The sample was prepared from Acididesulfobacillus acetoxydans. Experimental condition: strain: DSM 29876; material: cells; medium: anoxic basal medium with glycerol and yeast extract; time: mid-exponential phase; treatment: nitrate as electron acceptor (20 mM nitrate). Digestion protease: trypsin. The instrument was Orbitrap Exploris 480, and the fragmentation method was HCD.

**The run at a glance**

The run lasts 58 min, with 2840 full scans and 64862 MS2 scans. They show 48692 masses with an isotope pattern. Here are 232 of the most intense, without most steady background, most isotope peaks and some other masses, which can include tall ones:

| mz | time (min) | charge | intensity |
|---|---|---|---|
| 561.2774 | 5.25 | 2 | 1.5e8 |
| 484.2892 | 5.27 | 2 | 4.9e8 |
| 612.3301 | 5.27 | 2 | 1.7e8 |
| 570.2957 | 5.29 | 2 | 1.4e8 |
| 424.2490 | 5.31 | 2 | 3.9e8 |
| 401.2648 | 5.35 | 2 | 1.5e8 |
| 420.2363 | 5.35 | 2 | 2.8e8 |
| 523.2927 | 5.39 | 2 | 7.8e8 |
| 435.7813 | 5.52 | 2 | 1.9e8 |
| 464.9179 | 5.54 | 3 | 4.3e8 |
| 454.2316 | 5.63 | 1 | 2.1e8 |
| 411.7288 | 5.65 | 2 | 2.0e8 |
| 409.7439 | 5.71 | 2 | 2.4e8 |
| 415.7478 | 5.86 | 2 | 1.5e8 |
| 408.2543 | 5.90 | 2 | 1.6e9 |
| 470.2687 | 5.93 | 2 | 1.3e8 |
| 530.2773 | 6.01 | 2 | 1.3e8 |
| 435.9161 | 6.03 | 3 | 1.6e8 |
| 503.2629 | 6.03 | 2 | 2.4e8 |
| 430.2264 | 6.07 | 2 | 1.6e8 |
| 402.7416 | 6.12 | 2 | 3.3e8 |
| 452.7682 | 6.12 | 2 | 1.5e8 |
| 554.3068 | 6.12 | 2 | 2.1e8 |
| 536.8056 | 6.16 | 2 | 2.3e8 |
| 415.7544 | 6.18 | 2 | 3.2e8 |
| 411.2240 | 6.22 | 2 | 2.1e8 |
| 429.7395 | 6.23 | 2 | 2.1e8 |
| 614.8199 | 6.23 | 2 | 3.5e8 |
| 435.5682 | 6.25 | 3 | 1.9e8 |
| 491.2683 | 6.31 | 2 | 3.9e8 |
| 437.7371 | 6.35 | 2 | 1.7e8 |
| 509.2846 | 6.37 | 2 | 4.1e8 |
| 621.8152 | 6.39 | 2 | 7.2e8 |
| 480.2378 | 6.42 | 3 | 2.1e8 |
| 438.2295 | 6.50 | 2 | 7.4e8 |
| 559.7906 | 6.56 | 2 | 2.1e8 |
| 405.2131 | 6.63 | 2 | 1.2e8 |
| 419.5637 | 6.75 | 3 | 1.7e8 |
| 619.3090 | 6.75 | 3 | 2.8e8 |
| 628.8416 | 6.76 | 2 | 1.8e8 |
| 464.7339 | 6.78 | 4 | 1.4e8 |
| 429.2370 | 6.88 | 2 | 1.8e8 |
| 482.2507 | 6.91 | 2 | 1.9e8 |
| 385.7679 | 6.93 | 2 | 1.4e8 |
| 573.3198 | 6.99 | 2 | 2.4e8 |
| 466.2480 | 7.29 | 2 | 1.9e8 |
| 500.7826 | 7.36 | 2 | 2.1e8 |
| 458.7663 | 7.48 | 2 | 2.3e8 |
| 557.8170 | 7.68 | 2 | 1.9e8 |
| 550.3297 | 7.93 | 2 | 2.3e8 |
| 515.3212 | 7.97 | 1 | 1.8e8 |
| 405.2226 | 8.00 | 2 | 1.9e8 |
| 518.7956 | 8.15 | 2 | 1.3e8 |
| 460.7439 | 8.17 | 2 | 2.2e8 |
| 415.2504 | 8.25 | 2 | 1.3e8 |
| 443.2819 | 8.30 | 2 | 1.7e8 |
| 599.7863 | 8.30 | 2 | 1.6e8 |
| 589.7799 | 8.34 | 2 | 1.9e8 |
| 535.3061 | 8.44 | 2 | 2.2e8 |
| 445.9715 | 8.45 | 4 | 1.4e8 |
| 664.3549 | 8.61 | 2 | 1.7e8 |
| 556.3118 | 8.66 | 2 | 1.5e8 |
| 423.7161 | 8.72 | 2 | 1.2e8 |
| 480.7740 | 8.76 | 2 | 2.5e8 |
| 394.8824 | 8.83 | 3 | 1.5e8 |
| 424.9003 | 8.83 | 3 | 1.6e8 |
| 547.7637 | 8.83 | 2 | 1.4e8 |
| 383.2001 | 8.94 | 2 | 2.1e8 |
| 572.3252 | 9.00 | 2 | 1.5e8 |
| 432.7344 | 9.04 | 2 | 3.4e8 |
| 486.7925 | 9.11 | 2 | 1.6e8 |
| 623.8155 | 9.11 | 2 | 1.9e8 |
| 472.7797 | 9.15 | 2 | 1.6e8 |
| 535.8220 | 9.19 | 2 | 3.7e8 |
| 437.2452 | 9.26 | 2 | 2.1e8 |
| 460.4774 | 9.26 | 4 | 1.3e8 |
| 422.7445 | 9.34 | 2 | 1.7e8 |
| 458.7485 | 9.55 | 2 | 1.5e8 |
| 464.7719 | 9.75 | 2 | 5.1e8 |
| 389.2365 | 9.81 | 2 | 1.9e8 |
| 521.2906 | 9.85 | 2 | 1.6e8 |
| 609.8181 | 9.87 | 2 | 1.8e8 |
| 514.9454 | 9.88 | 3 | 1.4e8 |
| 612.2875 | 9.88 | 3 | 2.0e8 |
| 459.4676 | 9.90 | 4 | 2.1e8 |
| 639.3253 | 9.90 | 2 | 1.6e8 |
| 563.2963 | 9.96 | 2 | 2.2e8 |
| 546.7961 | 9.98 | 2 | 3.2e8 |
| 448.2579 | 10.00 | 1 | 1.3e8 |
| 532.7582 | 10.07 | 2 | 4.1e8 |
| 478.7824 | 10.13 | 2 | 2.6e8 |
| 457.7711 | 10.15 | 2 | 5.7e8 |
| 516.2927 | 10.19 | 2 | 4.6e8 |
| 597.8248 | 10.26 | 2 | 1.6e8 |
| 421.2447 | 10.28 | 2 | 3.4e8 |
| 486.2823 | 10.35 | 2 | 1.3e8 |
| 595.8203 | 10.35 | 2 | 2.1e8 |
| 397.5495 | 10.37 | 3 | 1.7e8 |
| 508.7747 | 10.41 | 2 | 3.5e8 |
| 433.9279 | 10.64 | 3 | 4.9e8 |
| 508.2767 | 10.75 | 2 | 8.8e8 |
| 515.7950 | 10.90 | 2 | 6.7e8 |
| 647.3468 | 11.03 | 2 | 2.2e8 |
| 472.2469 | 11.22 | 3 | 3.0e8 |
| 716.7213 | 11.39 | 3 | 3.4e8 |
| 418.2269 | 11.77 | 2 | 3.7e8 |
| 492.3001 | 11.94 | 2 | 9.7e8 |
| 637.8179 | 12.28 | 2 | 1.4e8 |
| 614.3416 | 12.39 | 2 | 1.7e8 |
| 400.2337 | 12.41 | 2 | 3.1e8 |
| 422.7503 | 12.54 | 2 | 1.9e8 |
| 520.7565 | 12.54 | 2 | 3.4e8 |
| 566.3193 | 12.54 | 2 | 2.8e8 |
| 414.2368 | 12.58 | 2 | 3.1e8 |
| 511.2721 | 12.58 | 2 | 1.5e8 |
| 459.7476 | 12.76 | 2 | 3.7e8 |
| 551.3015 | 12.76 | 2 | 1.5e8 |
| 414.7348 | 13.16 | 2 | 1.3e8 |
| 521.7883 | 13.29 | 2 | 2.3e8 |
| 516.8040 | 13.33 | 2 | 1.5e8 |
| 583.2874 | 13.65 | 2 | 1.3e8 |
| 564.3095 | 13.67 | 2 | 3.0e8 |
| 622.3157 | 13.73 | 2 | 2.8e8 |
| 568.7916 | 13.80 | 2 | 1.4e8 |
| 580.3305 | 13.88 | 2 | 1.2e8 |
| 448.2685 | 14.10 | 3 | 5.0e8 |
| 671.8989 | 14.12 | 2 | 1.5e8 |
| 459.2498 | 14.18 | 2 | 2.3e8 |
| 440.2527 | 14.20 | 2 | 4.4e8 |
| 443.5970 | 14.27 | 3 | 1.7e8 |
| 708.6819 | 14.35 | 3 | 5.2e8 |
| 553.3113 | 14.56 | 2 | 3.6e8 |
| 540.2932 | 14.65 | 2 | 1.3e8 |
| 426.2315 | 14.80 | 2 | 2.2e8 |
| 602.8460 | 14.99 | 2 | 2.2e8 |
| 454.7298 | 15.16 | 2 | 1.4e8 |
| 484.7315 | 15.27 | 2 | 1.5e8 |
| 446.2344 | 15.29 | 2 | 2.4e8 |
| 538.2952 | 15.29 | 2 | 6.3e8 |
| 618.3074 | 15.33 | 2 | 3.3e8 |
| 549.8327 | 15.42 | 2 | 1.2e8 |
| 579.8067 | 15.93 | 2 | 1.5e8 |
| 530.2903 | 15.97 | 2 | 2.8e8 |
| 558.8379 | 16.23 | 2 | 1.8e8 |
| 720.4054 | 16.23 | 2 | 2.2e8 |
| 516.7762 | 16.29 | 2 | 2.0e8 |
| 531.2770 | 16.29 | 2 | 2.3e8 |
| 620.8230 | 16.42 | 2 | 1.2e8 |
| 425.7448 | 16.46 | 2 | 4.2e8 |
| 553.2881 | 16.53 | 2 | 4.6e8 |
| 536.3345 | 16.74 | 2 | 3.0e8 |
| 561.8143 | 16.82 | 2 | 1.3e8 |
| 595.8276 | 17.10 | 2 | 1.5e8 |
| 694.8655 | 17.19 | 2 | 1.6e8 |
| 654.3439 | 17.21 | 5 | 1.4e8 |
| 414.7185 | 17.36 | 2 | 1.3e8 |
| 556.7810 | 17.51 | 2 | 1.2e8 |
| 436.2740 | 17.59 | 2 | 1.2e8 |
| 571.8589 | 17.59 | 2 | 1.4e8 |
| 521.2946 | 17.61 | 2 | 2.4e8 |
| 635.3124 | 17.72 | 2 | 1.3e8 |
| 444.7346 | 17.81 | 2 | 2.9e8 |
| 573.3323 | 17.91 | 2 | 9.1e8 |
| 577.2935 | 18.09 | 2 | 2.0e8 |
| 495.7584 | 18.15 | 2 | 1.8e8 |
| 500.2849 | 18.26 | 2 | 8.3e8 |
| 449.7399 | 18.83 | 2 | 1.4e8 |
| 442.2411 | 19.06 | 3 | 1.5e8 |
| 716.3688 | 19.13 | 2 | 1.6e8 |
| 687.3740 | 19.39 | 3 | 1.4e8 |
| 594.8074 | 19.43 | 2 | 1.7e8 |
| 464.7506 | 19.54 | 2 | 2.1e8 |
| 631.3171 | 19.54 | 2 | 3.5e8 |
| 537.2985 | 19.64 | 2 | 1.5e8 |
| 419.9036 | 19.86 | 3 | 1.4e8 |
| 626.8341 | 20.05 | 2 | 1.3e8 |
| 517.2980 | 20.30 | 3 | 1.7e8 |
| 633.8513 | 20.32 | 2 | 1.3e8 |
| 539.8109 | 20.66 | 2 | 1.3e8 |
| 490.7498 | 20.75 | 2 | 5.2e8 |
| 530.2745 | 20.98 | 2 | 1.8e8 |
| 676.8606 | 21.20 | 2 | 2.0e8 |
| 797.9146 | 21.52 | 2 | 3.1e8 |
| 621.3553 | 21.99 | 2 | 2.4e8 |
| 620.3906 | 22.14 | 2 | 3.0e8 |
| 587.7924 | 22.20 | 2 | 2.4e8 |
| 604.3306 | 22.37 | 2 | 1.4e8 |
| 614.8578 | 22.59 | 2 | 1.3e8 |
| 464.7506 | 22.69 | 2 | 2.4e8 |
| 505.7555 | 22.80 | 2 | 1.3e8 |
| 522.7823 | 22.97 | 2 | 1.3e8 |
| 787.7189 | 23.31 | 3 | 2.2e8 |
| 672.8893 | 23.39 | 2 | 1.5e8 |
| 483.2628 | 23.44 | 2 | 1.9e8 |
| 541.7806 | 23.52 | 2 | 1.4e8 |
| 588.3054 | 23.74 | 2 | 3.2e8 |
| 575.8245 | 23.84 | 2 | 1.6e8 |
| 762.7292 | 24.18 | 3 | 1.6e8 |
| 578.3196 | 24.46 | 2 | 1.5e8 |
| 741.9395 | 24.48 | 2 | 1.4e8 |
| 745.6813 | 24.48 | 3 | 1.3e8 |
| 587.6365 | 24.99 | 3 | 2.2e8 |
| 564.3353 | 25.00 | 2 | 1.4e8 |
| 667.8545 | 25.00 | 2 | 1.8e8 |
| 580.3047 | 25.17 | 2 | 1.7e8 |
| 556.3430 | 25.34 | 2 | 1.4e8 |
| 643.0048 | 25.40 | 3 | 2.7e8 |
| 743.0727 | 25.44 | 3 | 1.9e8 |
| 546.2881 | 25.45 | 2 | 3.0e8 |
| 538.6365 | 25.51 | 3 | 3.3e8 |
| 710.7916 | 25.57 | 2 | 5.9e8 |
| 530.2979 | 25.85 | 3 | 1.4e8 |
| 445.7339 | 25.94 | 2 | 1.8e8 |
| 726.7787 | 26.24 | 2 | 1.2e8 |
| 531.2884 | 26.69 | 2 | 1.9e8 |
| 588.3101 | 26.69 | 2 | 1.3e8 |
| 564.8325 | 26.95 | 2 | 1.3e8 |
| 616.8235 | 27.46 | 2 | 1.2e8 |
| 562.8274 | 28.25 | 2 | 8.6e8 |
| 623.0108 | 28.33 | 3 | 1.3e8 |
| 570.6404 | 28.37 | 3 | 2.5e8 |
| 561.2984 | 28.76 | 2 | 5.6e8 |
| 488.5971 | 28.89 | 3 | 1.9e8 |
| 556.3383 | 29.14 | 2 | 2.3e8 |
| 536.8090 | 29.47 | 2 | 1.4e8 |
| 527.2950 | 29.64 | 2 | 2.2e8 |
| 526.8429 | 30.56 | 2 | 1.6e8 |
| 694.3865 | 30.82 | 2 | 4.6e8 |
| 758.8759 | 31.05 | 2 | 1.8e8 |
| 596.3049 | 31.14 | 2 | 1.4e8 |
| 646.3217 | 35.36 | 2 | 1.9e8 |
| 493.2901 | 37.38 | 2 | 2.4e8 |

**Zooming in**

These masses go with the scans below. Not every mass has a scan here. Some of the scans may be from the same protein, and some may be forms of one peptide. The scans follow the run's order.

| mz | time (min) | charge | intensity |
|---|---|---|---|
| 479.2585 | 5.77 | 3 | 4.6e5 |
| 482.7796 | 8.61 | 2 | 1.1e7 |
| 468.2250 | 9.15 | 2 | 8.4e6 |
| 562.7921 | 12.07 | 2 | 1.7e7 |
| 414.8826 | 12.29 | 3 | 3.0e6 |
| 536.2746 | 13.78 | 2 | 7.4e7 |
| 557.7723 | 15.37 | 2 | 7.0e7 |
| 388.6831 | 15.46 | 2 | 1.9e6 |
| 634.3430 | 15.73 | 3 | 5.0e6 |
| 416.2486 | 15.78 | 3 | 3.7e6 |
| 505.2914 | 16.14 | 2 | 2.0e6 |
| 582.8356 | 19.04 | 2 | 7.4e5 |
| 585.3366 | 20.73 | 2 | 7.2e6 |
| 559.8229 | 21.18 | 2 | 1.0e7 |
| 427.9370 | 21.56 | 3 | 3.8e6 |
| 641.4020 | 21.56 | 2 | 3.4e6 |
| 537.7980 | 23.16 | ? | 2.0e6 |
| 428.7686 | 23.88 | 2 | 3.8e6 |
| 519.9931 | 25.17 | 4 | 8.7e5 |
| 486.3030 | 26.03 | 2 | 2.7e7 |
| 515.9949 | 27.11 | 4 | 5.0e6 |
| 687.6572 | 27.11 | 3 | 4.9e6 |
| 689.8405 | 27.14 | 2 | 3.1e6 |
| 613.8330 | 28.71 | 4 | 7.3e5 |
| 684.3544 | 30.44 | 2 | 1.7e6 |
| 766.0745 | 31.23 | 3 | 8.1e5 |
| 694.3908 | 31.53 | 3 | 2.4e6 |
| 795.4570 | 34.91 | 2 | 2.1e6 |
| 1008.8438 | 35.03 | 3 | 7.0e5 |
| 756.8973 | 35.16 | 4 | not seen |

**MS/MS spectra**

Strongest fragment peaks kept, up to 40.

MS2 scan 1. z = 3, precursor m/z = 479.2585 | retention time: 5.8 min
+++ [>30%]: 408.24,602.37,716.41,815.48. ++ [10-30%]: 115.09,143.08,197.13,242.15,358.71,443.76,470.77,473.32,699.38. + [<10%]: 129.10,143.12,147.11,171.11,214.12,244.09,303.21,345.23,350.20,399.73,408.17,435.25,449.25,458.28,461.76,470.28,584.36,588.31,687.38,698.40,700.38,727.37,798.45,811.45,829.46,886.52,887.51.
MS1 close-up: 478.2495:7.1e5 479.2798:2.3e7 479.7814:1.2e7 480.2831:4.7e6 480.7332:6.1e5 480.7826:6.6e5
Rank 1: DTDFKLNELRGK - 90%
Ion assignments: 147.11 = y1, 473.32 = y4, 602.37 = y5, 716.41 = y6, 358.71 = y6(2+), 129.10 = y1-18, 584.36 = y5-18, 698.40 = y6-18, 699.38 = y6-17, 350.20 = y6-17(2+), 244.09 = internal NE

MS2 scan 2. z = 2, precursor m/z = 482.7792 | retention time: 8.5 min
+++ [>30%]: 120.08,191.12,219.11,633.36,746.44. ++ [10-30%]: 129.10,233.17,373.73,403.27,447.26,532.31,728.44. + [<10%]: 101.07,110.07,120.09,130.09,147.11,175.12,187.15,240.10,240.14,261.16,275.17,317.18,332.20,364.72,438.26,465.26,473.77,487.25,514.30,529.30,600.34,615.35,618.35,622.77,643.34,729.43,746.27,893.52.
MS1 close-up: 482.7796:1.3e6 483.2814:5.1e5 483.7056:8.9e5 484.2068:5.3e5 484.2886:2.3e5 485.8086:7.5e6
Rank 1: AFLTEKGAK - 99%
Ion assignments: 147.11 = y1, 275.17 = y3, 403.27 = y4, 532.31 = y5, 633.36 = y6, 317.18 = y6(2+), 746.44 = y7, 373.73 = y7(2+), 893.52 = y8, 447.26 = y8(2+), 219.11 = b2, 332.20 = b3, 129.10 = y1-18, 130.09 = y1-17, 514.30 = y5-18, 615.35 = y6-18, 728.44 = y7-18, 364.72 = y7-18(2+), 438.26 = y8-18(2+), 191.12 = a2, 473.77 = parent-18(2+), 233.17 = internal FL-28, 261.16 = internal FL, 120.08 = immonium F

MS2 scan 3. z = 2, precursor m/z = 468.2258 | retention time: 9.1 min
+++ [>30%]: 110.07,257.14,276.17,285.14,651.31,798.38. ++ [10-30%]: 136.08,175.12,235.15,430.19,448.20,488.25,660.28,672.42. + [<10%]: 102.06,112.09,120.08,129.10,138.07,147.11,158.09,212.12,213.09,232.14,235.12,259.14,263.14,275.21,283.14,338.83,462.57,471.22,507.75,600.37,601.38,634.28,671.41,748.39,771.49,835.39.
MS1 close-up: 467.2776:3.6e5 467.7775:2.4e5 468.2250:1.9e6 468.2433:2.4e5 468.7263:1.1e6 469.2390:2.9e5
Rank 1: HFYPDTR - 99%
Ion assignments: 175.12 = y1, 276.17 = y2, 488.25 = y4, 651.31 = y5, 798.38 = y6, 285.14 = b2, 448.20 = b3, 660.28 = b5, 158.09 = y1-17, 259.14 = y2-17, 471.22 = y4-17, 634.28 = y5-17, 430.19 = b3-18, 257.14 = a2, 213.09 = internal PD, 110.07 = immonium H, 112.09 = immonium R-17, 120.08 = immonium F, 136.08 = immonium Y

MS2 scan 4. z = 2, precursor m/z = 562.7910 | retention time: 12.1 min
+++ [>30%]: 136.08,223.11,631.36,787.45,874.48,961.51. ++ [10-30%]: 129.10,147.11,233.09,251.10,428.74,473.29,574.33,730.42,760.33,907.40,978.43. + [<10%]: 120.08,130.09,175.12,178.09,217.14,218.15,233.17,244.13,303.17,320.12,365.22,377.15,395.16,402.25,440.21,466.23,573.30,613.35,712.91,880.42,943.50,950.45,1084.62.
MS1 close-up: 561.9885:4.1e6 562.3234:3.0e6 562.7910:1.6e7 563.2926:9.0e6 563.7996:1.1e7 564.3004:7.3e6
Rank 1: YSSGVGTALNR - 99%
Ion assignments: 175.12 = y1, 402.25 = y3, 473.29 = y4, 574.33 = y5, 631.36 = y6, 730.42 = y7, 787.45 = y8, 874.48 = y9, 961.51 = y10, 251.10 = b2, 395.16 = b4, 950.45 = b10, 613.35 = y6-18, 428.74 = y9-18(2+), 943.50 = y10-18, 233.09 = b2-18, 320.12 = b3-18, 377.15 = b4-18, 223.11 = a2, 244.13 = internal SGV, 136.08 = immonium Y

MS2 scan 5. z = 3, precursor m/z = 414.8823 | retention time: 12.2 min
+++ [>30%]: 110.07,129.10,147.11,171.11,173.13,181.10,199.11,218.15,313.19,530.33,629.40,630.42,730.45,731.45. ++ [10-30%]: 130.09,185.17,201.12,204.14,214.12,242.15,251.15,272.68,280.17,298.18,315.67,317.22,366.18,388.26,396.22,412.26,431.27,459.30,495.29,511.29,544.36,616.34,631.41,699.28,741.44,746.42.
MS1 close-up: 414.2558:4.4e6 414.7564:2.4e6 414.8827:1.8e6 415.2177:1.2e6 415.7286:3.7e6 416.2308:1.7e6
Rank 1: HLDMSDLQRK - 99%
Ion assignments: 147.11 = y1, 431.27 = y3, 544.36 = y4, 272.68 = y4(2+), 746.42 = y6, 251.15 = b2, 366.18 = b3, 699.28 = b6, 129.10 = y1-18, 130.09 = y1-17, 110.07 = immonium H

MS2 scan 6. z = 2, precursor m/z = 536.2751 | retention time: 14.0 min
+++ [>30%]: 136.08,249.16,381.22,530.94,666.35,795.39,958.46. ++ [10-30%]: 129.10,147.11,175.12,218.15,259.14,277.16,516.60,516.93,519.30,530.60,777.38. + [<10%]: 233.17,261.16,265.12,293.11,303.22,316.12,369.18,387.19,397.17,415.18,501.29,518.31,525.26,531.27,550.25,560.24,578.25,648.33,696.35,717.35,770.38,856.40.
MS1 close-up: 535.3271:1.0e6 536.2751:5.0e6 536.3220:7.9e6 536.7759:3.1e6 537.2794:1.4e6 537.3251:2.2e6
Rank 1: LYEEGVYAK - 99%
Ion assignments: 147.11 = y1, 218.15 = y2, 381.22 = y3, 666.35 = y6, 795.39 = y7, 958.46 = y8, 277.16 = b2, 129.10 = y1-18, 648.33 = y6-18, 777.38 = y7-18, 249.16 = a2, 265.12 = internal YE-28, 293.11 = internal YE, 316.12 = internal EEG, 415.18 = internal EEGV, 136.08 = immonium Y

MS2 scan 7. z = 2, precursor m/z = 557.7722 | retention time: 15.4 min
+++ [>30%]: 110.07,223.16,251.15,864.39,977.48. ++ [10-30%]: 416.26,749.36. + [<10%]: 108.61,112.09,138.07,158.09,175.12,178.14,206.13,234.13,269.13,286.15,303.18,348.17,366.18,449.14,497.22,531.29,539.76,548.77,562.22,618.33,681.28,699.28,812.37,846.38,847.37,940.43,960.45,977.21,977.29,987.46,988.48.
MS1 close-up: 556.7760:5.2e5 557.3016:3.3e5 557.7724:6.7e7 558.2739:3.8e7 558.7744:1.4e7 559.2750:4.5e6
Relative to scan 5, this peptide measures about 128.10 Da lighter. Recurring here: that scan's b2, b3 and b6. Shifted by that mass: scan 5's y3 to 303.18 (y2 here), y4 to 416.26 (y3 here), y6 to 618.33 (y5 here).
Rank 1: HLDMSDLQR - 99%
Ion assignments: 175.12 = y1, 303.18 = y2, 416.26 = y3, 531.29 = y4, 618.33 = y5, 749.36 = y6, 864.39 = y7, 977.48 = y8, 251.15 = b2, 366.18 = b3, 497.22 = b4, 699.28 = b6, 812.37 = b7, 940.43 = b8, 158.09 = y1-17, 286.15 = y2-17, 846.38 = y7-18, 847.37 = y7-17, 960.45 = y8-17, 348.17 = b3-18, 223.16 = a2, 548.77 = parent-18(2+), 449.14 = internal DMSD, 110.07 = immonium H, 112.09 = immonium R-17

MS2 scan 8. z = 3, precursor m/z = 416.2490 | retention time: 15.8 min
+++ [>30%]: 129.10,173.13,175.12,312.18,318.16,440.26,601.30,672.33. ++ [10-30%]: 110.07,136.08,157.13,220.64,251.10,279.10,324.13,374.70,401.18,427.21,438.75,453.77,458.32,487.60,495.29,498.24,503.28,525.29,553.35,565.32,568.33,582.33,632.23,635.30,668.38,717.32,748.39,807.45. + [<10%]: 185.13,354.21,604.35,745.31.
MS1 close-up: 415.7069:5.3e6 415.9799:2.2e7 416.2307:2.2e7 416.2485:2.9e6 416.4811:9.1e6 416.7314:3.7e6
Rank 1: ALGVVGGYVAGRK - 90%
Ion assignments: 807.45 = y8, 453.77 = y9(2+), 185.13 = b2, 129.10 = y1-18, 157.13 = a2, 136.08 = immonium Y
Likely interfering peptide: SLREDALKLHADHR (4+), giving 175.12 = y1, 312.18 = y2, 427.21 = y3, 498.24 = y4, 601.30 = b5, 635.30 = y5, 672.33 = b6, 748.39 = y6

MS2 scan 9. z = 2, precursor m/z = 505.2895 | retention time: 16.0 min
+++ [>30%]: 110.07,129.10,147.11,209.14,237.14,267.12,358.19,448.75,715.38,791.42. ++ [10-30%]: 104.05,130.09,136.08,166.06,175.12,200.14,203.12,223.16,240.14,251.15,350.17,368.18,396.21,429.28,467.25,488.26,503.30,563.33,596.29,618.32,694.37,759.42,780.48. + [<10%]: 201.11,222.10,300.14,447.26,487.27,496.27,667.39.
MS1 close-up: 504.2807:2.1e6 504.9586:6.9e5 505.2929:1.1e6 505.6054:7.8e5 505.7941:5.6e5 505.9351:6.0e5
Rank 1: LHLQLEEK - 90%
Ion assignments: 147.11 = y1, 759.42 = y6, 448.75 = y7(2+), 251.15 = b2, 129.10 = y1-18, 130.09 = y1-17, 223.16 = a2, 110.07 = immonium H
Likely interfering peptide: HVMVEKPMAMTLK (3+), giving 237.14 = b2, 368.18 = b3, 467.25 = b4, 596.29 = b5, 694.37 = y6, 791.42 = y7

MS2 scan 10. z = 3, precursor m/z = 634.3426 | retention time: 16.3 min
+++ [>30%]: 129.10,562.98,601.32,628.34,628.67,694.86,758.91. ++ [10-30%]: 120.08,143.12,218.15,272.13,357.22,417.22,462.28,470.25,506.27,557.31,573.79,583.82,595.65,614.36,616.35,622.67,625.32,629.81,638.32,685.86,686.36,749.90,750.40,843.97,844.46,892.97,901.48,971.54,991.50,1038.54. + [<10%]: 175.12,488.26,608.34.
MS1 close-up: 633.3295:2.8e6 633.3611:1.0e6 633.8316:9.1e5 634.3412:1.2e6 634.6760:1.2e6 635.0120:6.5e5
Rank 1: VDGIKLEGGREMADRVR - 99%
Ion assignments: 175.12 = y1, 616.35 = y5, 573.79 = y10(2+), 638.32 = y11(2+), 694.86 = y12(2+), 758.91 = y13(2+), 843.97 = y15(2+), 562.98 = y15(3+), 901.48 = y16(2+), 601.32 = y16(3+), 272.13 = b3, 629.81 = y11-17(2+), 685.86 = y12-18(2+), 686.36 = y12-17(2+), 749.90 = y13-18(2+), 750.40 = y13-17(2+), 892.97 = y16-17(2+), 628.34 = parent-18(3+), 628.67 = parent-17(3+)

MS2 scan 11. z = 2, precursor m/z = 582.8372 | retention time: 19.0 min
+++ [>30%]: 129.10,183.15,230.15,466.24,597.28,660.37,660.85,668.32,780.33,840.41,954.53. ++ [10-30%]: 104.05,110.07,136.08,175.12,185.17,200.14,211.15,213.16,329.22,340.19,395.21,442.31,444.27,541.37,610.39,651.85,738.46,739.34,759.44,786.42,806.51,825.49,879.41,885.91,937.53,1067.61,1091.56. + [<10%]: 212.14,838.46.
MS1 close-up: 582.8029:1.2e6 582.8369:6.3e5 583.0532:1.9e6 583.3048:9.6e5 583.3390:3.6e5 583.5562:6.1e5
Rank 1: PLESPNGPLIK - 75%
Ion assignments: 738.46 = y7, 825.49 = y8, 954.53 = y9, 1067.61 = y10, 211.15 = b2, 340.19 = b3, 129.10 = y1-18, 183.15 = a2

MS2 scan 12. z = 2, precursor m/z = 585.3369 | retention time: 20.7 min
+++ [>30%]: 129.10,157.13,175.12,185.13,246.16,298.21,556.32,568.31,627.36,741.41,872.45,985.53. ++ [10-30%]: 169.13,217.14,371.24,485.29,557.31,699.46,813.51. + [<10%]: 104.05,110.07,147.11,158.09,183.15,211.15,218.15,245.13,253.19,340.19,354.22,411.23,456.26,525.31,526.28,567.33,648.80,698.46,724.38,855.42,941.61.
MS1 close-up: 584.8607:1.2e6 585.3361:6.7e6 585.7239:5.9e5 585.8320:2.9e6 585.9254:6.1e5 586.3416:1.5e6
Rank 1: ALLMNAANPVR - 90%
Ion assignments: 175.12 = y1, 371.24 = y3, 485.29 = y4, 556.32 = y5, 627.36 = y6, 741.41 = y7, 872.45 = y8, 985.53 = y9, 185.13 = b2, 298.21 = b3, 158.09 = y1-17, 354.22 = y3-17, 724.38 = y7-17, 855.42 = y8-17, 157.13 = a2, 217.14 = internal LM-28, 245.13 = internal LM, 104.05 = immonium M

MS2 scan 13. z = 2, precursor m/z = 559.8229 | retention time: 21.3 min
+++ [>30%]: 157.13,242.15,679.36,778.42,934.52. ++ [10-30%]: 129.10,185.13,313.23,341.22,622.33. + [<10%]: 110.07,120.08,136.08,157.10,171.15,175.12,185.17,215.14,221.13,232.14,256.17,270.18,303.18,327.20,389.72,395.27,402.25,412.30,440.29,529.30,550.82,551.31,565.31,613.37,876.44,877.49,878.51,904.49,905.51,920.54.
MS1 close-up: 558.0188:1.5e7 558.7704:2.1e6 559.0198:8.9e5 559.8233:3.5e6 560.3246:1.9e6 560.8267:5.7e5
Relative to scan 8, this peptide measures about 128.09 Da lighter. Shared peaks include scan 8's b2. Shifted by that mass, divided by the ion's charge: scan 8's y8 to 679.36 (y7 here), y9(2+) to 389.72 (y8(2+) here).
Rank 1: ALGVVGGYVAGR - 99%
Ion assignments: 175.12 = y1, 232.14 = y2, 303.18 = y3, 402.25 = y4, 565.31 = y5, 622.33 = y6, 679.36 = y7, 778.42 = y8, 389.72 = y8(2+), 877.49 = y9, 934.52 = y10, 185.13 = b2, 242.15 = b3, 341.22 = b4, 440.29 = b5, 157.13 = a2, 313.23 = a4, 412.30 = a5, 550.82 = parent-18(2+), 551.31 = parent-17(2+), 129.10 = internal GV-28, 157.10 = internal GV, 256.17 = internal GVV, 270.18 = internal LGV, 136.08 = immonium Y

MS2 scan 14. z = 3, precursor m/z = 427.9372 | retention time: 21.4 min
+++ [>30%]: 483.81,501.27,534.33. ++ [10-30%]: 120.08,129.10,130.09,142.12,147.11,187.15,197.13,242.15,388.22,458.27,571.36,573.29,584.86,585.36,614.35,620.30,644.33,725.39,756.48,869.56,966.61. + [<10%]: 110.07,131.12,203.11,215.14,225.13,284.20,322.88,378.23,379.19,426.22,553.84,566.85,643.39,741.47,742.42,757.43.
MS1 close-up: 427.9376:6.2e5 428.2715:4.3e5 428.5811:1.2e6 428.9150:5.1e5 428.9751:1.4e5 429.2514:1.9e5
Rank 1: LTTPLIRVPGSK - 99%
Ion assignments: 147.11 = y1, 388.22 = y4, 643.39 = y6, 756.48 = y7, 869.56 = y8, 966.61 = y9, 483.81 = y9(2+), 322.88 = y9(3+), 534.33 = y10(2+), 584.86 = y11(2+), 215.14 = b2, 129.10 = y1-18, 130.09 = y1-17, 197.13 = b2-18, 187.15 = a2, 203.11 = internal TT, 585.36 = y11(2+)+i

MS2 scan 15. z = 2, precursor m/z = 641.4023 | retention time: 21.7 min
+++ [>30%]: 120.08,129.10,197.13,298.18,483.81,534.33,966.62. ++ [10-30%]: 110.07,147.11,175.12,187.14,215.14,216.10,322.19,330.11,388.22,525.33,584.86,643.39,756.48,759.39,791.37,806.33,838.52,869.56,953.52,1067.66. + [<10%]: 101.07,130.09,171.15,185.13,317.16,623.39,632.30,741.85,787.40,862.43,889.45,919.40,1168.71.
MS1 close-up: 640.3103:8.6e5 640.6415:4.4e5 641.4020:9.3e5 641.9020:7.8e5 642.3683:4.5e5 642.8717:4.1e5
Same neutral mass as scan 14, at another charge and at about the same time. Shared peaks include that scan's y4, y6, y7, y8, y9, y9(2+), y10(2+) and y11(2+).
Rank 1: LTTPLIRVPGSK - 99%
Ion assignments: 147.11 = y1, 388.22 = y4, 643.39 = y6, 756.48 = y7, 869.56 = y8, 966.62 = y9, 483.81 = y9(2+), 1067.66 = y10, 534.33 = y10(2+), 1168.71 = y11, 584.86 = y11(2+), 215.14 = b2, 129.10 = y1-18, 130.09 = y1-17, 525.33 = y10-18(2+), 197.13 = b2-18, 298.18 = b3-18, 187.14 = a2

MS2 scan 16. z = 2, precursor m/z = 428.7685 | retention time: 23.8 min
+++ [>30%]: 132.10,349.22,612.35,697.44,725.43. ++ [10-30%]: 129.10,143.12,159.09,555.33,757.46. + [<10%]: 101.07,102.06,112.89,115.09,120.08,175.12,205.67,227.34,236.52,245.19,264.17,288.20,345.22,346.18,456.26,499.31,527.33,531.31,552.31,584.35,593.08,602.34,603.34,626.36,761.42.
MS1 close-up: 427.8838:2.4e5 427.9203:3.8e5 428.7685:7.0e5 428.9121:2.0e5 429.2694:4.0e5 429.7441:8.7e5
Rank 1: VGRELGIL - 98%
Ion assignments: 132.10 = y1, 245.19 = y2, 757.46 = y7, 555.33 = b5, 612.35 = b6, 725.43 = b7, 129.10 = a2, 527.33 = a5, 584.35 = a6, 697.44 = a7, 456.26 = internal GREL, 102.06 = immonium E

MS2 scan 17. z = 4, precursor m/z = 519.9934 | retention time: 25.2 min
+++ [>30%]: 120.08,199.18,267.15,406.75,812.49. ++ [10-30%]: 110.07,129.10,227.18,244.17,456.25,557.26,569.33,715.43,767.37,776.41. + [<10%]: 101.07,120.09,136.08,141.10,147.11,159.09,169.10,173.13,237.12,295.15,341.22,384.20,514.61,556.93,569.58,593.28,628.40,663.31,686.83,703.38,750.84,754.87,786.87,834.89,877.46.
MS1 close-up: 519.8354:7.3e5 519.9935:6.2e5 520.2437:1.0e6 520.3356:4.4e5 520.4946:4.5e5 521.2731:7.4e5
Rank 1: FFNPAEWSHGHPSFAM(+15.99)AK - 90%
Ion assignments: 147.11 = y1, 767.37 = y7, 384.20 = y7(2+), 593.28 = y11(2+), 750.84 = y13(2+), 834.89 = y15(2+), 556.93 = y15(3+), 295.15 = b2, 129.10 = y1-18, 703.38 = y7-64, 267.15 = a2, 110.07 = immonium H, 120.08 = immonium F, 159.09 = immonium W, 557.26 = y15(3+)+i

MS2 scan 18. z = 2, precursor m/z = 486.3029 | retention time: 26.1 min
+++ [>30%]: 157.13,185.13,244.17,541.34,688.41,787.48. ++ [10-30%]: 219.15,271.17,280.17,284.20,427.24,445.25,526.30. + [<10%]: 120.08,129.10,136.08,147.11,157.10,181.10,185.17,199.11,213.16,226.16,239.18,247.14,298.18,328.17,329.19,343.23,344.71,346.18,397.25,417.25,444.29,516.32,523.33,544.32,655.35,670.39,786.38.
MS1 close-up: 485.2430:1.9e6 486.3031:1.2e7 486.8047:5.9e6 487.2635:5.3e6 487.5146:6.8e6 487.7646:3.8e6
Rank 1: AIVFPTVPK - 99%
Ion assignments: 147.11 = y1, 244.17 = y2, 343.23 = y3, 444.29 = y4, 541.34 = y5, 271.17 = y5(2+), 688.41 = y6, 344.71 = y6(2+), 787.48 = y7, 185.13 = b2, 284.20 = b3, 129.10 = y1-18, 226.16 = y2-18, 523.33 = y5-18, 670.39 = y6-18, 157.13 = a2, 181.10 = internal PT-18, 185.17 = internal IV-28, 199.11 = internal PT, 213.16 = internal IV, 219.15 = internal VF-28, 247.14 = internal VF, 280.17 = internal PTV-18, 298.18 = internal PTV, 328.17 = internal FPT-18, 346.18 = internal FPT, 445.25 = internal VFPT, 120.08 = immonium F

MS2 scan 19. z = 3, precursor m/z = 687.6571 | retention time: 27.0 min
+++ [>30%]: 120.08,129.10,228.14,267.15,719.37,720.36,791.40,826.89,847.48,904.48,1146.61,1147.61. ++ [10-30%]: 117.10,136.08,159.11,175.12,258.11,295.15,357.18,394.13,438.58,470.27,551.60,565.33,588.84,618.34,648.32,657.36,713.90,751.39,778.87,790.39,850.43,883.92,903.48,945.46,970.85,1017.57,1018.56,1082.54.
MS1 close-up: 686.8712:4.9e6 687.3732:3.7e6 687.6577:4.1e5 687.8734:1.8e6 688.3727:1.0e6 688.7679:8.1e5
Against scan 17, this peptide measures about 16.00 Da lighter. Recurring here: scan 17's b2. Shifted by that mass, divided by the ion's charge: that scan's y7 to 751.39, y15(2+) to 826.89, y15(3+) to 551.60.
Rank 1: FFNPAEWSHGHPSFAMAK - 90%
Ion assignments: 751.39 = y7, 945.46 = y9, 1082.54 = y10, 826.89 = y15(2+), 551.60 = y15(3+), 883.92 = y16(2+), 295.15 = b2, 129.10 = y1-18, 267.15 = a2, 120.08 = immonium F
Likely interfering peptide: VQELLAAGMDVAR (2+), giving 175.12 = y1, 228.14 = b2, 357.18 = b3, 470.27 = b4, 648.32 = y6, 790.39 = y8, 903.48 = y9

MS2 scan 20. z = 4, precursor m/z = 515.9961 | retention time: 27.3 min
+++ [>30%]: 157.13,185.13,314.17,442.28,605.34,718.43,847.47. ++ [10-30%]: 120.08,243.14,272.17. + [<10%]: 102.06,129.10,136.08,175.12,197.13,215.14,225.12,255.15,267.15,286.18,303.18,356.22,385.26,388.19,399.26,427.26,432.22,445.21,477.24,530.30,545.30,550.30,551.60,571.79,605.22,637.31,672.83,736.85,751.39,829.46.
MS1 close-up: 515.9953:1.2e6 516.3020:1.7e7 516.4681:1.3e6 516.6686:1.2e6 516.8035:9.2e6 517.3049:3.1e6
Rank 1: FFNPAEWSHGHPSFAMAK - 60%
Ion assignments: 751.39 = y7, 551.60 = y15(3+), 129.10 = y1-18, 637.31 = y6-17, 267.15 = a2, 102.06 = immonium E, 120.08 = immonium F
Likely interfering peptide: ALELYGIPR (2+), giving 175.12 = y1, 185.13 = b2, 272.17 = y2, 314.17 = b3, 385.26 = y3, 427.26 = b4, 442.28 = y4, 605.34 = y5, 718.43 = y6, 847.47 = y7

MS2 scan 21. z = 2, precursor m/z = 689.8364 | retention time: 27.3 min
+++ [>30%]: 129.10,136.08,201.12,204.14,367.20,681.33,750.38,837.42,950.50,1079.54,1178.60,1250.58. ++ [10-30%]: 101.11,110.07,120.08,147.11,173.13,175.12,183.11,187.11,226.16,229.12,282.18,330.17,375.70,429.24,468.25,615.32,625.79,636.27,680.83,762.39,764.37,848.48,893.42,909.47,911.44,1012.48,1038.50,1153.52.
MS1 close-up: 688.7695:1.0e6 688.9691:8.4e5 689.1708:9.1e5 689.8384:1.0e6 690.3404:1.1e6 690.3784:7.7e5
Rank 1: KPDEFFFTYGK - 90%
Ion assignments: 147.11 = y1, 204.14 = y2, 367.20 = y3, 468.25 = y4, 615.32 = y5, 762.39 = y6, 909.47 = y7, 1038.50 = y8, 1153.52 = y9, 1250.58 = y10, 625.79 = y10(2+), 226.16 = b2, 764.37 = b6, 911.44 = b7, 1012.48 = b8, 129.10 = y1-18, 187.11 = y2-17, 893.42 = b7-18, 101.11 = a1, 680.83 = parent-18(2+), 681.33 = parent-17(2+), 636.27 = internal PDEFF, 120.08 = immonium F, 136.08 = immonium Y

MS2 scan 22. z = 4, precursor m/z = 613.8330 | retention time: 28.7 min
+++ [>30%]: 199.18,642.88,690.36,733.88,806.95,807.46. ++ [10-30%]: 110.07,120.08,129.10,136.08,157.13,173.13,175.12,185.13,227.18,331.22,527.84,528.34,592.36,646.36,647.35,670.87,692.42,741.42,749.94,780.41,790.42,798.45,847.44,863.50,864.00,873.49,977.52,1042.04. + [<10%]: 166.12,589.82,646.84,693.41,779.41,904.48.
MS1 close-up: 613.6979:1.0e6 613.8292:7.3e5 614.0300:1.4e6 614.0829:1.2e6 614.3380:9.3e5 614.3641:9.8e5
Rank 1: IAGKEFINLSSNNYLGLATDRR - 99%
Ion assignments: 175.12 = y1, 331.22 = y2, 166.12 = y2(2+), 589.82 = y10(2+), 646.84 = y11(2+), 690.36 = y12(2+), 733.88 = y13(2+), 790.42 = y14(2+), 847.44 = y15(2+), 977.52 = y17(2+), 1042.04 = y18(2+), 780.41 = y21(3+), 185.13 = b2, 646.36 = b6, 873.49 = b8, 157.13 = a2, 120.08 = immonium F, 136.08 = immonium Y, 647.35 = y11(2+)+i

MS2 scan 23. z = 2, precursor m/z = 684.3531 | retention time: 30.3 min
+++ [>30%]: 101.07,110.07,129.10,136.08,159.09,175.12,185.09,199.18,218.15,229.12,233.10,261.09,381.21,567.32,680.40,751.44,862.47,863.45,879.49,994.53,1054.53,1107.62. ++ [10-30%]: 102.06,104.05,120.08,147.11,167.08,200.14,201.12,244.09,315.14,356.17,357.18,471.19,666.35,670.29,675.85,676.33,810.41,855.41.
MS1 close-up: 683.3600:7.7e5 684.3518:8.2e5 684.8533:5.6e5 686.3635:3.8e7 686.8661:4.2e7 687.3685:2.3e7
Rank 1: EMLDQALSVYAK - 99%
Ion assignments: 147.11 = y1, 218.15 = y2, 381.21 = y3, 567.32 = y5, 680.40 = y6, 751.44 = y7, 879.49 = y8, 994.53 = y9, 1107.62 = y10, 261.09 = b2, 129.10 = y1-18, 200.14 = y2-18, 201.12 = y2-17, 862.47 = y8-17, 356.17 = b3-18, 471.19 = b4-18, 670.29 = b6-18, 102.06 = a1, 233.10 = a2, 675.85 = parent-17(2+), 229.12 = internal LD, 244.09 = internal DQ, 357.18 = internal LDQ, 101.07 = immonium Q, 104.05 = immonium M, 136.08 = immonium Y

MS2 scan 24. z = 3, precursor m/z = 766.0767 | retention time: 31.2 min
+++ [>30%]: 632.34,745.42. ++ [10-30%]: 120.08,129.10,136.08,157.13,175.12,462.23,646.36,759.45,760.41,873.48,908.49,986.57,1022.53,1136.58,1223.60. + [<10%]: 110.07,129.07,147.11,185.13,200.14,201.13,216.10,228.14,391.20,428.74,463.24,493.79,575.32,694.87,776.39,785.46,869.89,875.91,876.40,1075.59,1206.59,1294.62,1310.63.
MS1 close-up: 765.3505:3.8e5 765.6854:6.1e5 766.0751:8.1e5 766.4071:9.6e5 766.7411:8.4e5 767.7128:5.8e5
Relative to scan 22, this peptide measures about 156.09 Da lighter. The peaks in common include that scan's b2, b6, b8 and y1.
Rank 1: IAGKEFINLSSNNYLGLATDR - 99%
Ion assignments: 175.12 = y1, 391.20 = y3, 462.23 = y4, 575.32 = y5, 632.34 = y6, 745.42 = y7, 908.49 = y8, 1022.53 = y9, 1136.58 = y10, 1223.60 = y11, 1310.63 = y12, 185.13 = b2, 646.36 = b6, 759.45 = b7, 873.48 = b8, 986.57 = b9, 493.79 = b9(2+), 694.87 = b13(2+), 776.39 = b14(2+), 1206.59 = y11-17, 428.74 = b8-17(2+), 157.13 = a2, 129.07 = internal AG, 200.14 = internal IN-28, 201.13 = internal LS, 228.14 = internal IN, 120.08 = immonium F, 136.08 = immonium Y

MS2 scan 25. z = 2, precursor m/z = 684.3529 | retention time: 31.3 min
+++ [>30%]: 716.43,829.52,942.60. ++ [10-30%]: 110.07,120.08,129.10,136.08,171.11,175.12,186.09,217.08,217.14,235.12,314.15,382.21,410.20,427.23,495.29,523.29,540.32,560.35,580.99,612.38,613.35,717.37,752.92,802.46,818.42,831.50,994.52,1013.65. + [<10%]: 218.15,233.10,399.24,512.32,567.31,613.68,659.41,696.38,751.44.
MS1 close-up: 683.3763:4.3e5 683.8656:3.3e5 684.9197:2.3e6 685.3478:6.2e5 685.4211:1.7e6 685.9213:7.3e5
Same precursor as scan 23. The peaks in common include that scan's y2, y5, y7 and y9.
Rank 1: EMLDQALSVYAK - 90%
Ion assignments: 218.15 = y2, 567.31 = y5, 751.44 = y7, 994.52 = y9, 129.10 = y1-18, 233.10 = a2, 136.08 = immonium Y
Likely interfering peptide: LGANAILGVSLAAAK (2+), giving 171.11 = b2, 427.23 = b5, 540.32 = b6, 659.41 = y7, 716.43 = y8, 829.52 = y9, 942.60 = y10

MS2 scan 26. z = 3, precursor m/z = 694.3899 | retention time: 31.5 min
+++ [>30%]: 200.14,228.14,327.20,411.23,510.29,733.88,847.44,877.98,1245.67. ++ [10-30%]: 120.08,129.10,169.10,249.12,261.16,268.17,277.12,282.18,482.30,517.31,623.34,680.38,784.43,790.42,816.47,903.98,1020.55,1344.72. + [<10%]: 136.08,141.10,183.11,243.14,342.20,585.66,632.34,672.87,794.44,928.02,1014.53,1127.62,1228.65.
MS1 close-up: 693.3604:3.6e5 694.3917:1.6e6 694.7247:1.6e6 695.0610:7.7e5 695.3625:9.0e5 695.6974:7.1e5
Rank 1: NLVPALEVPQGFALDGNKAK - 90%
Ion assignments: 517.31 = y5, 632.34 = y6, 816.47 = y8, 1020.55 = y10, 1245.67 = y12, 623.34 = y12(2+), 1344.72 = y13, 672.87 = y13(2+), 877.98 = y17(2+), 585.66 = y17(3+), 228.14 = b2, 327.20 = b3, 129.10 = y1-18, 1228.65 = y12-17, 200.14 = a2, 141.10 = internal PA-28, 169.10 = internal PA, 243.14 = internal LE, 268.17 = internal VPA, 282.18 = internal PAL, 342.20 = internal LEV, 411.23 = internal PALE, 510.29 = internal PALEV, 120.08 = immonium F

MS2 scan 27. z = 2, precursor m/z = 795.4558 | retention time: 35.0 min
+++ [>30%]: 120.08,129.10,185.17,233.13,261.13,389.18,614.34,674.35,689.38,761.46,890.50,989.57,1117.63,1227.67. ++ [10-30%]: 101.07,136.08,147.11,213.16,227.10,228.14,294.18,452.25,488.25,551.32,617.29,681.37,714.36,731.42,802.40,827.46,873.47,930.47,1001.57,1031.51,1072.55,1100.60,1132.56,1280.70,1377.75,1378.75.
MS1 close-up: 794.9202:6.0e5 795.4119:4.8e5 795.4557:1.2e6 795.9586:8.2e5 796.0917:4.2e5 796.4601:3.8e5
Rank 1: LVPYQVEPIVSAFK - 99%
Ion assignments: 147.11 = y1, 294.18 = y2, 452.25 = y4, 551.32 = y5, 761.46 = y7, 890.50 = y8, 989.57 = y9, 1117.63 = y10, 1280.70 = y11, 1377.75 = y12, 689.38 = y12(2+), 213.16 = b2, 129.10 = y1-18, 873.47 = y8-17, 1100.60 = y10-17, 185.17 = a2, 227.10 = internal EP, 228.14 = internal QV, 233.13 = internal PY-28, 261.13 = internal PY, 389.18 = internal PYQ, 488.25 = internal VPYQ, 617.29 = internal PYQVE, 101.07 = immonium Q, 120.08 = immonium F, 136.08 = immonium Y, 1378.75 = y12+i
Likely interfering peptide: IDEEKVLKWLTTGAQPSDTVR (3+), giving 674.35 = y6, 827.46 = b7, 930.47 = y9, 1031.51 = y10, 1132.56 = y11

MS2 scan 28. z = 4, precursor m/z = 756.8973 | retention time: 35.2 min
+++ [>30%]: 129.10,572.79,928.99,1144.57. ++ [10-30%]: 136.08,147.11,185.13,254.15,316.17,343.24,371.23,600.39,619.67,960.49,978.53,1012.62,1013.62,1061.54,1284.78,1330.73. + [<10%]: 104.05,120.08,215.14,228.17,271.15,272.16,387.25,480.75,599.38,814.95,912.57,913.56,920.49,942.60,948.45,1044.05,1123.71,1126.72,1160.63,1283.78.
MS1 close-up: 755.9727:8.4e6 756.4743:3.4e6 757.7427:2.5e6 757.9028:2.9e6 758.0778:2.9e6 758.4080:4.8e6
Rank 1: SIADKAEGKPGVIFPAFSDYGLEEAVEGK - 60%
Ion assignments: 147.11 = y1, 272.16 = b3, 129.10 = y1-18, 254.15 = b3-18, 120.08 = immonium F, 136.08 = immonium Y

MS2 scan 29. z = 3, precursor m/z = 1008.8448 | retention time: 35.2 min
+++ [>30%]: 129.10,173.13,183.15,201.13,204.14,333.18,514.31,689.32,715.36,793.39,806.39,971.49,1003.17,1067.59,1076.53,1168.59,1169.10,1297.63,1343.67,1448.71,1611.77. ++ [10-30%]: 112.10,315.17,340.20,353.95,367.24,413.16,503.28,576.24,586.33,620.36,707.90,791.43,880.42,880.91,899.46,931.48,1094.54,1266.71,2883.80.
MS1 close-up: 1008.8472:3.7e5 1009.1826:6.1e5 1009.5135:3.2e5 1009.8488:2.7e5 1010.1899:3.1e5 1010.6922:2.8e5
Rank 1: SIADKAEGKPGVIFPAFSDYGLEEAVEGK - 90%
Ion assignments: 204.14 = y2, 333.18 = y3, 503.28 = y5, 931.48 = y9, 1094.54 = y10, 1611.77 = y15, 806.39 = y15(2+), 201.13 = b2, 586.33 = b6, 715.36 = b7, 1266.71 = b13, 791.43 = b16(2+), 129.10 = y1-18, 315.17 = y3-18, 1076.53 = y10-18, 899.46 = b18-18(2+), 173.13 = a2, 1003.17 = parent-17(3+), 367.24 = internal PGVI

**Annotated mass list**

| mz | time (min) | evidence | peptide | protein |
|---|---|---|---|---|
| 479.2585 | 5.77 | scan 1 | DTDFKLNELRGK | TF of Bos taurus, a contaminant |
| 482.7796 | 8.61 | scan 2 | AFLTEKGAK | Pyruvate kinase (A0A8S0XCV2) |
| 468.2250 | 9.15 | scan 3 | HFYPDTR | Nitrate reductase (A0A8S0WZB7) |
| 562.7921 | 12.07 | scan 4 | YSSGVGTALNR | Nitrate reductase (A0A8S0WZB7) |
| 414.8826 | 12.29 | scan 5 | HLDMSDLQRK | 8-amino-7-oxononanoate synthase (A0A8S0W2I6) |
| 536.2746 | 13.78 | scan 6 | LYEEGVYAK | 8-amino-7-oxononanoate synthase (A0A8S0W2I6) |
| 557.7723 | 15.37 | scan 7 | HLDMSDLQR | 8-amino-7-oxononanoate synthase (A0A8S0W2I6) |
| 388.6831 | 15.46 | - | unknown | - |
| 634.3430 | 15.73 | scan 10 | VDGIKLEGGREMADRVR | panB |
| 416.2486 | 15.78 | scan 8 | ALGVVGGYVAGRK | 8-amino-7-oxononanoate synthase (A0A8S0W2I6) |
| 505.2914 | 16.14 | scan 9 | LHLQLEEK | 8-amino-7-oxononanoate synthase (A0A8S0W2I6) |
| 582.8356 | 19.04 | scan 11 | PLESPNGPLIK (uncertain) | 8-amino-7-oxononanoate synthase (A0A8S0W2I6), if the peptide is right |
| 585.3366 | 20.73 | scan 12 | ALLMNAANPVR | Nitrate reductase (A0A8S0WZB7) |
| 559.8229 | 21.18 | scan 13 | ALGVVGGYVAGR | 8-amino-7-oxononanoate synthase (A0A8S0W2I6) |
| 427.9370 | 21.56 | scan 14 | LTTPLIRVPGSK | Nitrate reductase (A0A8S0WZB7) |
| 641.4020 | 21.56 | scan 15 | LTTPLIRVPGSK | Nitrate reductase (A0A8S0WZB7) |
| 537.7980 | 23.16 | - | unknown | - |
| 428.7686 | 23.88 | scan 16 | VGRELGIL | 8-amino-7-oxononanoate synthase (A0A8S0W2I6) |
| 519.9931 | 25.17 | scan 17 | FFNPAEWSHGHPSFAM(+15.99)AK | Nitrate reductase (A0A8S0WZB7) |
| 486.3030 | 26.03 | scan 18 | AIVFPTVPK | 8-amino-7-oxononanoate synthase (A0A8S0W2I6) |
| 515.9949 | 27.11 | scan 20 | FFNPAEWSHGHPSFAMAK (uncertain) | Nitrate reductase (A0A8S0WZB7), if the peptide is right |
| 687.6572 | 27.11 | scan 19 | FFNPAEWSHGHPSFAMAK | Nitrate reductase (A0A8S0WZB7) |
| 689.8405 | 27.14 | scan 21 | KPDEFFFTYGK | Nitrate reductase (A0A8S0WZB7) |
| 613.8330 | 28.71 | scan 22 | IAGKEFINLSSNNYLGLATDRR | 8-amino-7-oxononanoate synthase (A0A8S0W2I6) |
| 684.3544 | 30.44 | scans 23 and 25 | EMLDQALSVYAK | 8-amino-7-oxononanoate synthase (A0A8S0W2I6) |
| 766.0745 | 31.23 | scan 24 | IAGKEFINLSSNNYLGLATDR | 8-amino-7-oxononanoate synthase (A0A8S0W2I6) |
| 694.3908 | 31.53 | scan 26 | NLVPALEVPQGFALDGNKAK | Nitrate reductase (A0A8S0WZB7) |
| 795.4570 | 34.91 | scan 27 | LVPYQVEPIVSAFK | Nitrate reductase (A0A8S0WZB7) |
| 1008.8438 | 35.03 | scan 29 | SIADKAEGKPGVIFPAFSDYGLEEAVEGK | Nitrate reductase (A0A8S0WZB7) |
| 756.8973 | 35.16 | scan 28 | SIADKAEGKPGVIFPAFSDYGLEEAVEGK (uncertain) | Nitrate reductase (A0A8S0WZB7), if the peptide is right |

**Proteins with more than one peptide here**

- Scans 3, 4, 12, 14, 15, 17, 19, 21, 26, 27 and 29: 9 peptides of Nitrate reductase (DEACI_2562, A0A8S0WZB7). These scans cover residues 82-93, 329-348, 468-514, 526-543, 756-766 and 855-879 of its 889 residues. Scans 20 and 28 may belong here too.
- Scans 5, 6, 7, 8, 9, 13, 16, 18, 22, 23, 24 and 25: 11 peptides of 8-amino-7-oxononanoate synthase (DEACI_1361, A0A8S0W2I6). These scans cover residues 39-60, 88-95, 155-164, 245-257, 344-361 and 377-396 of its 396 residues. Scan 11 may belong here too.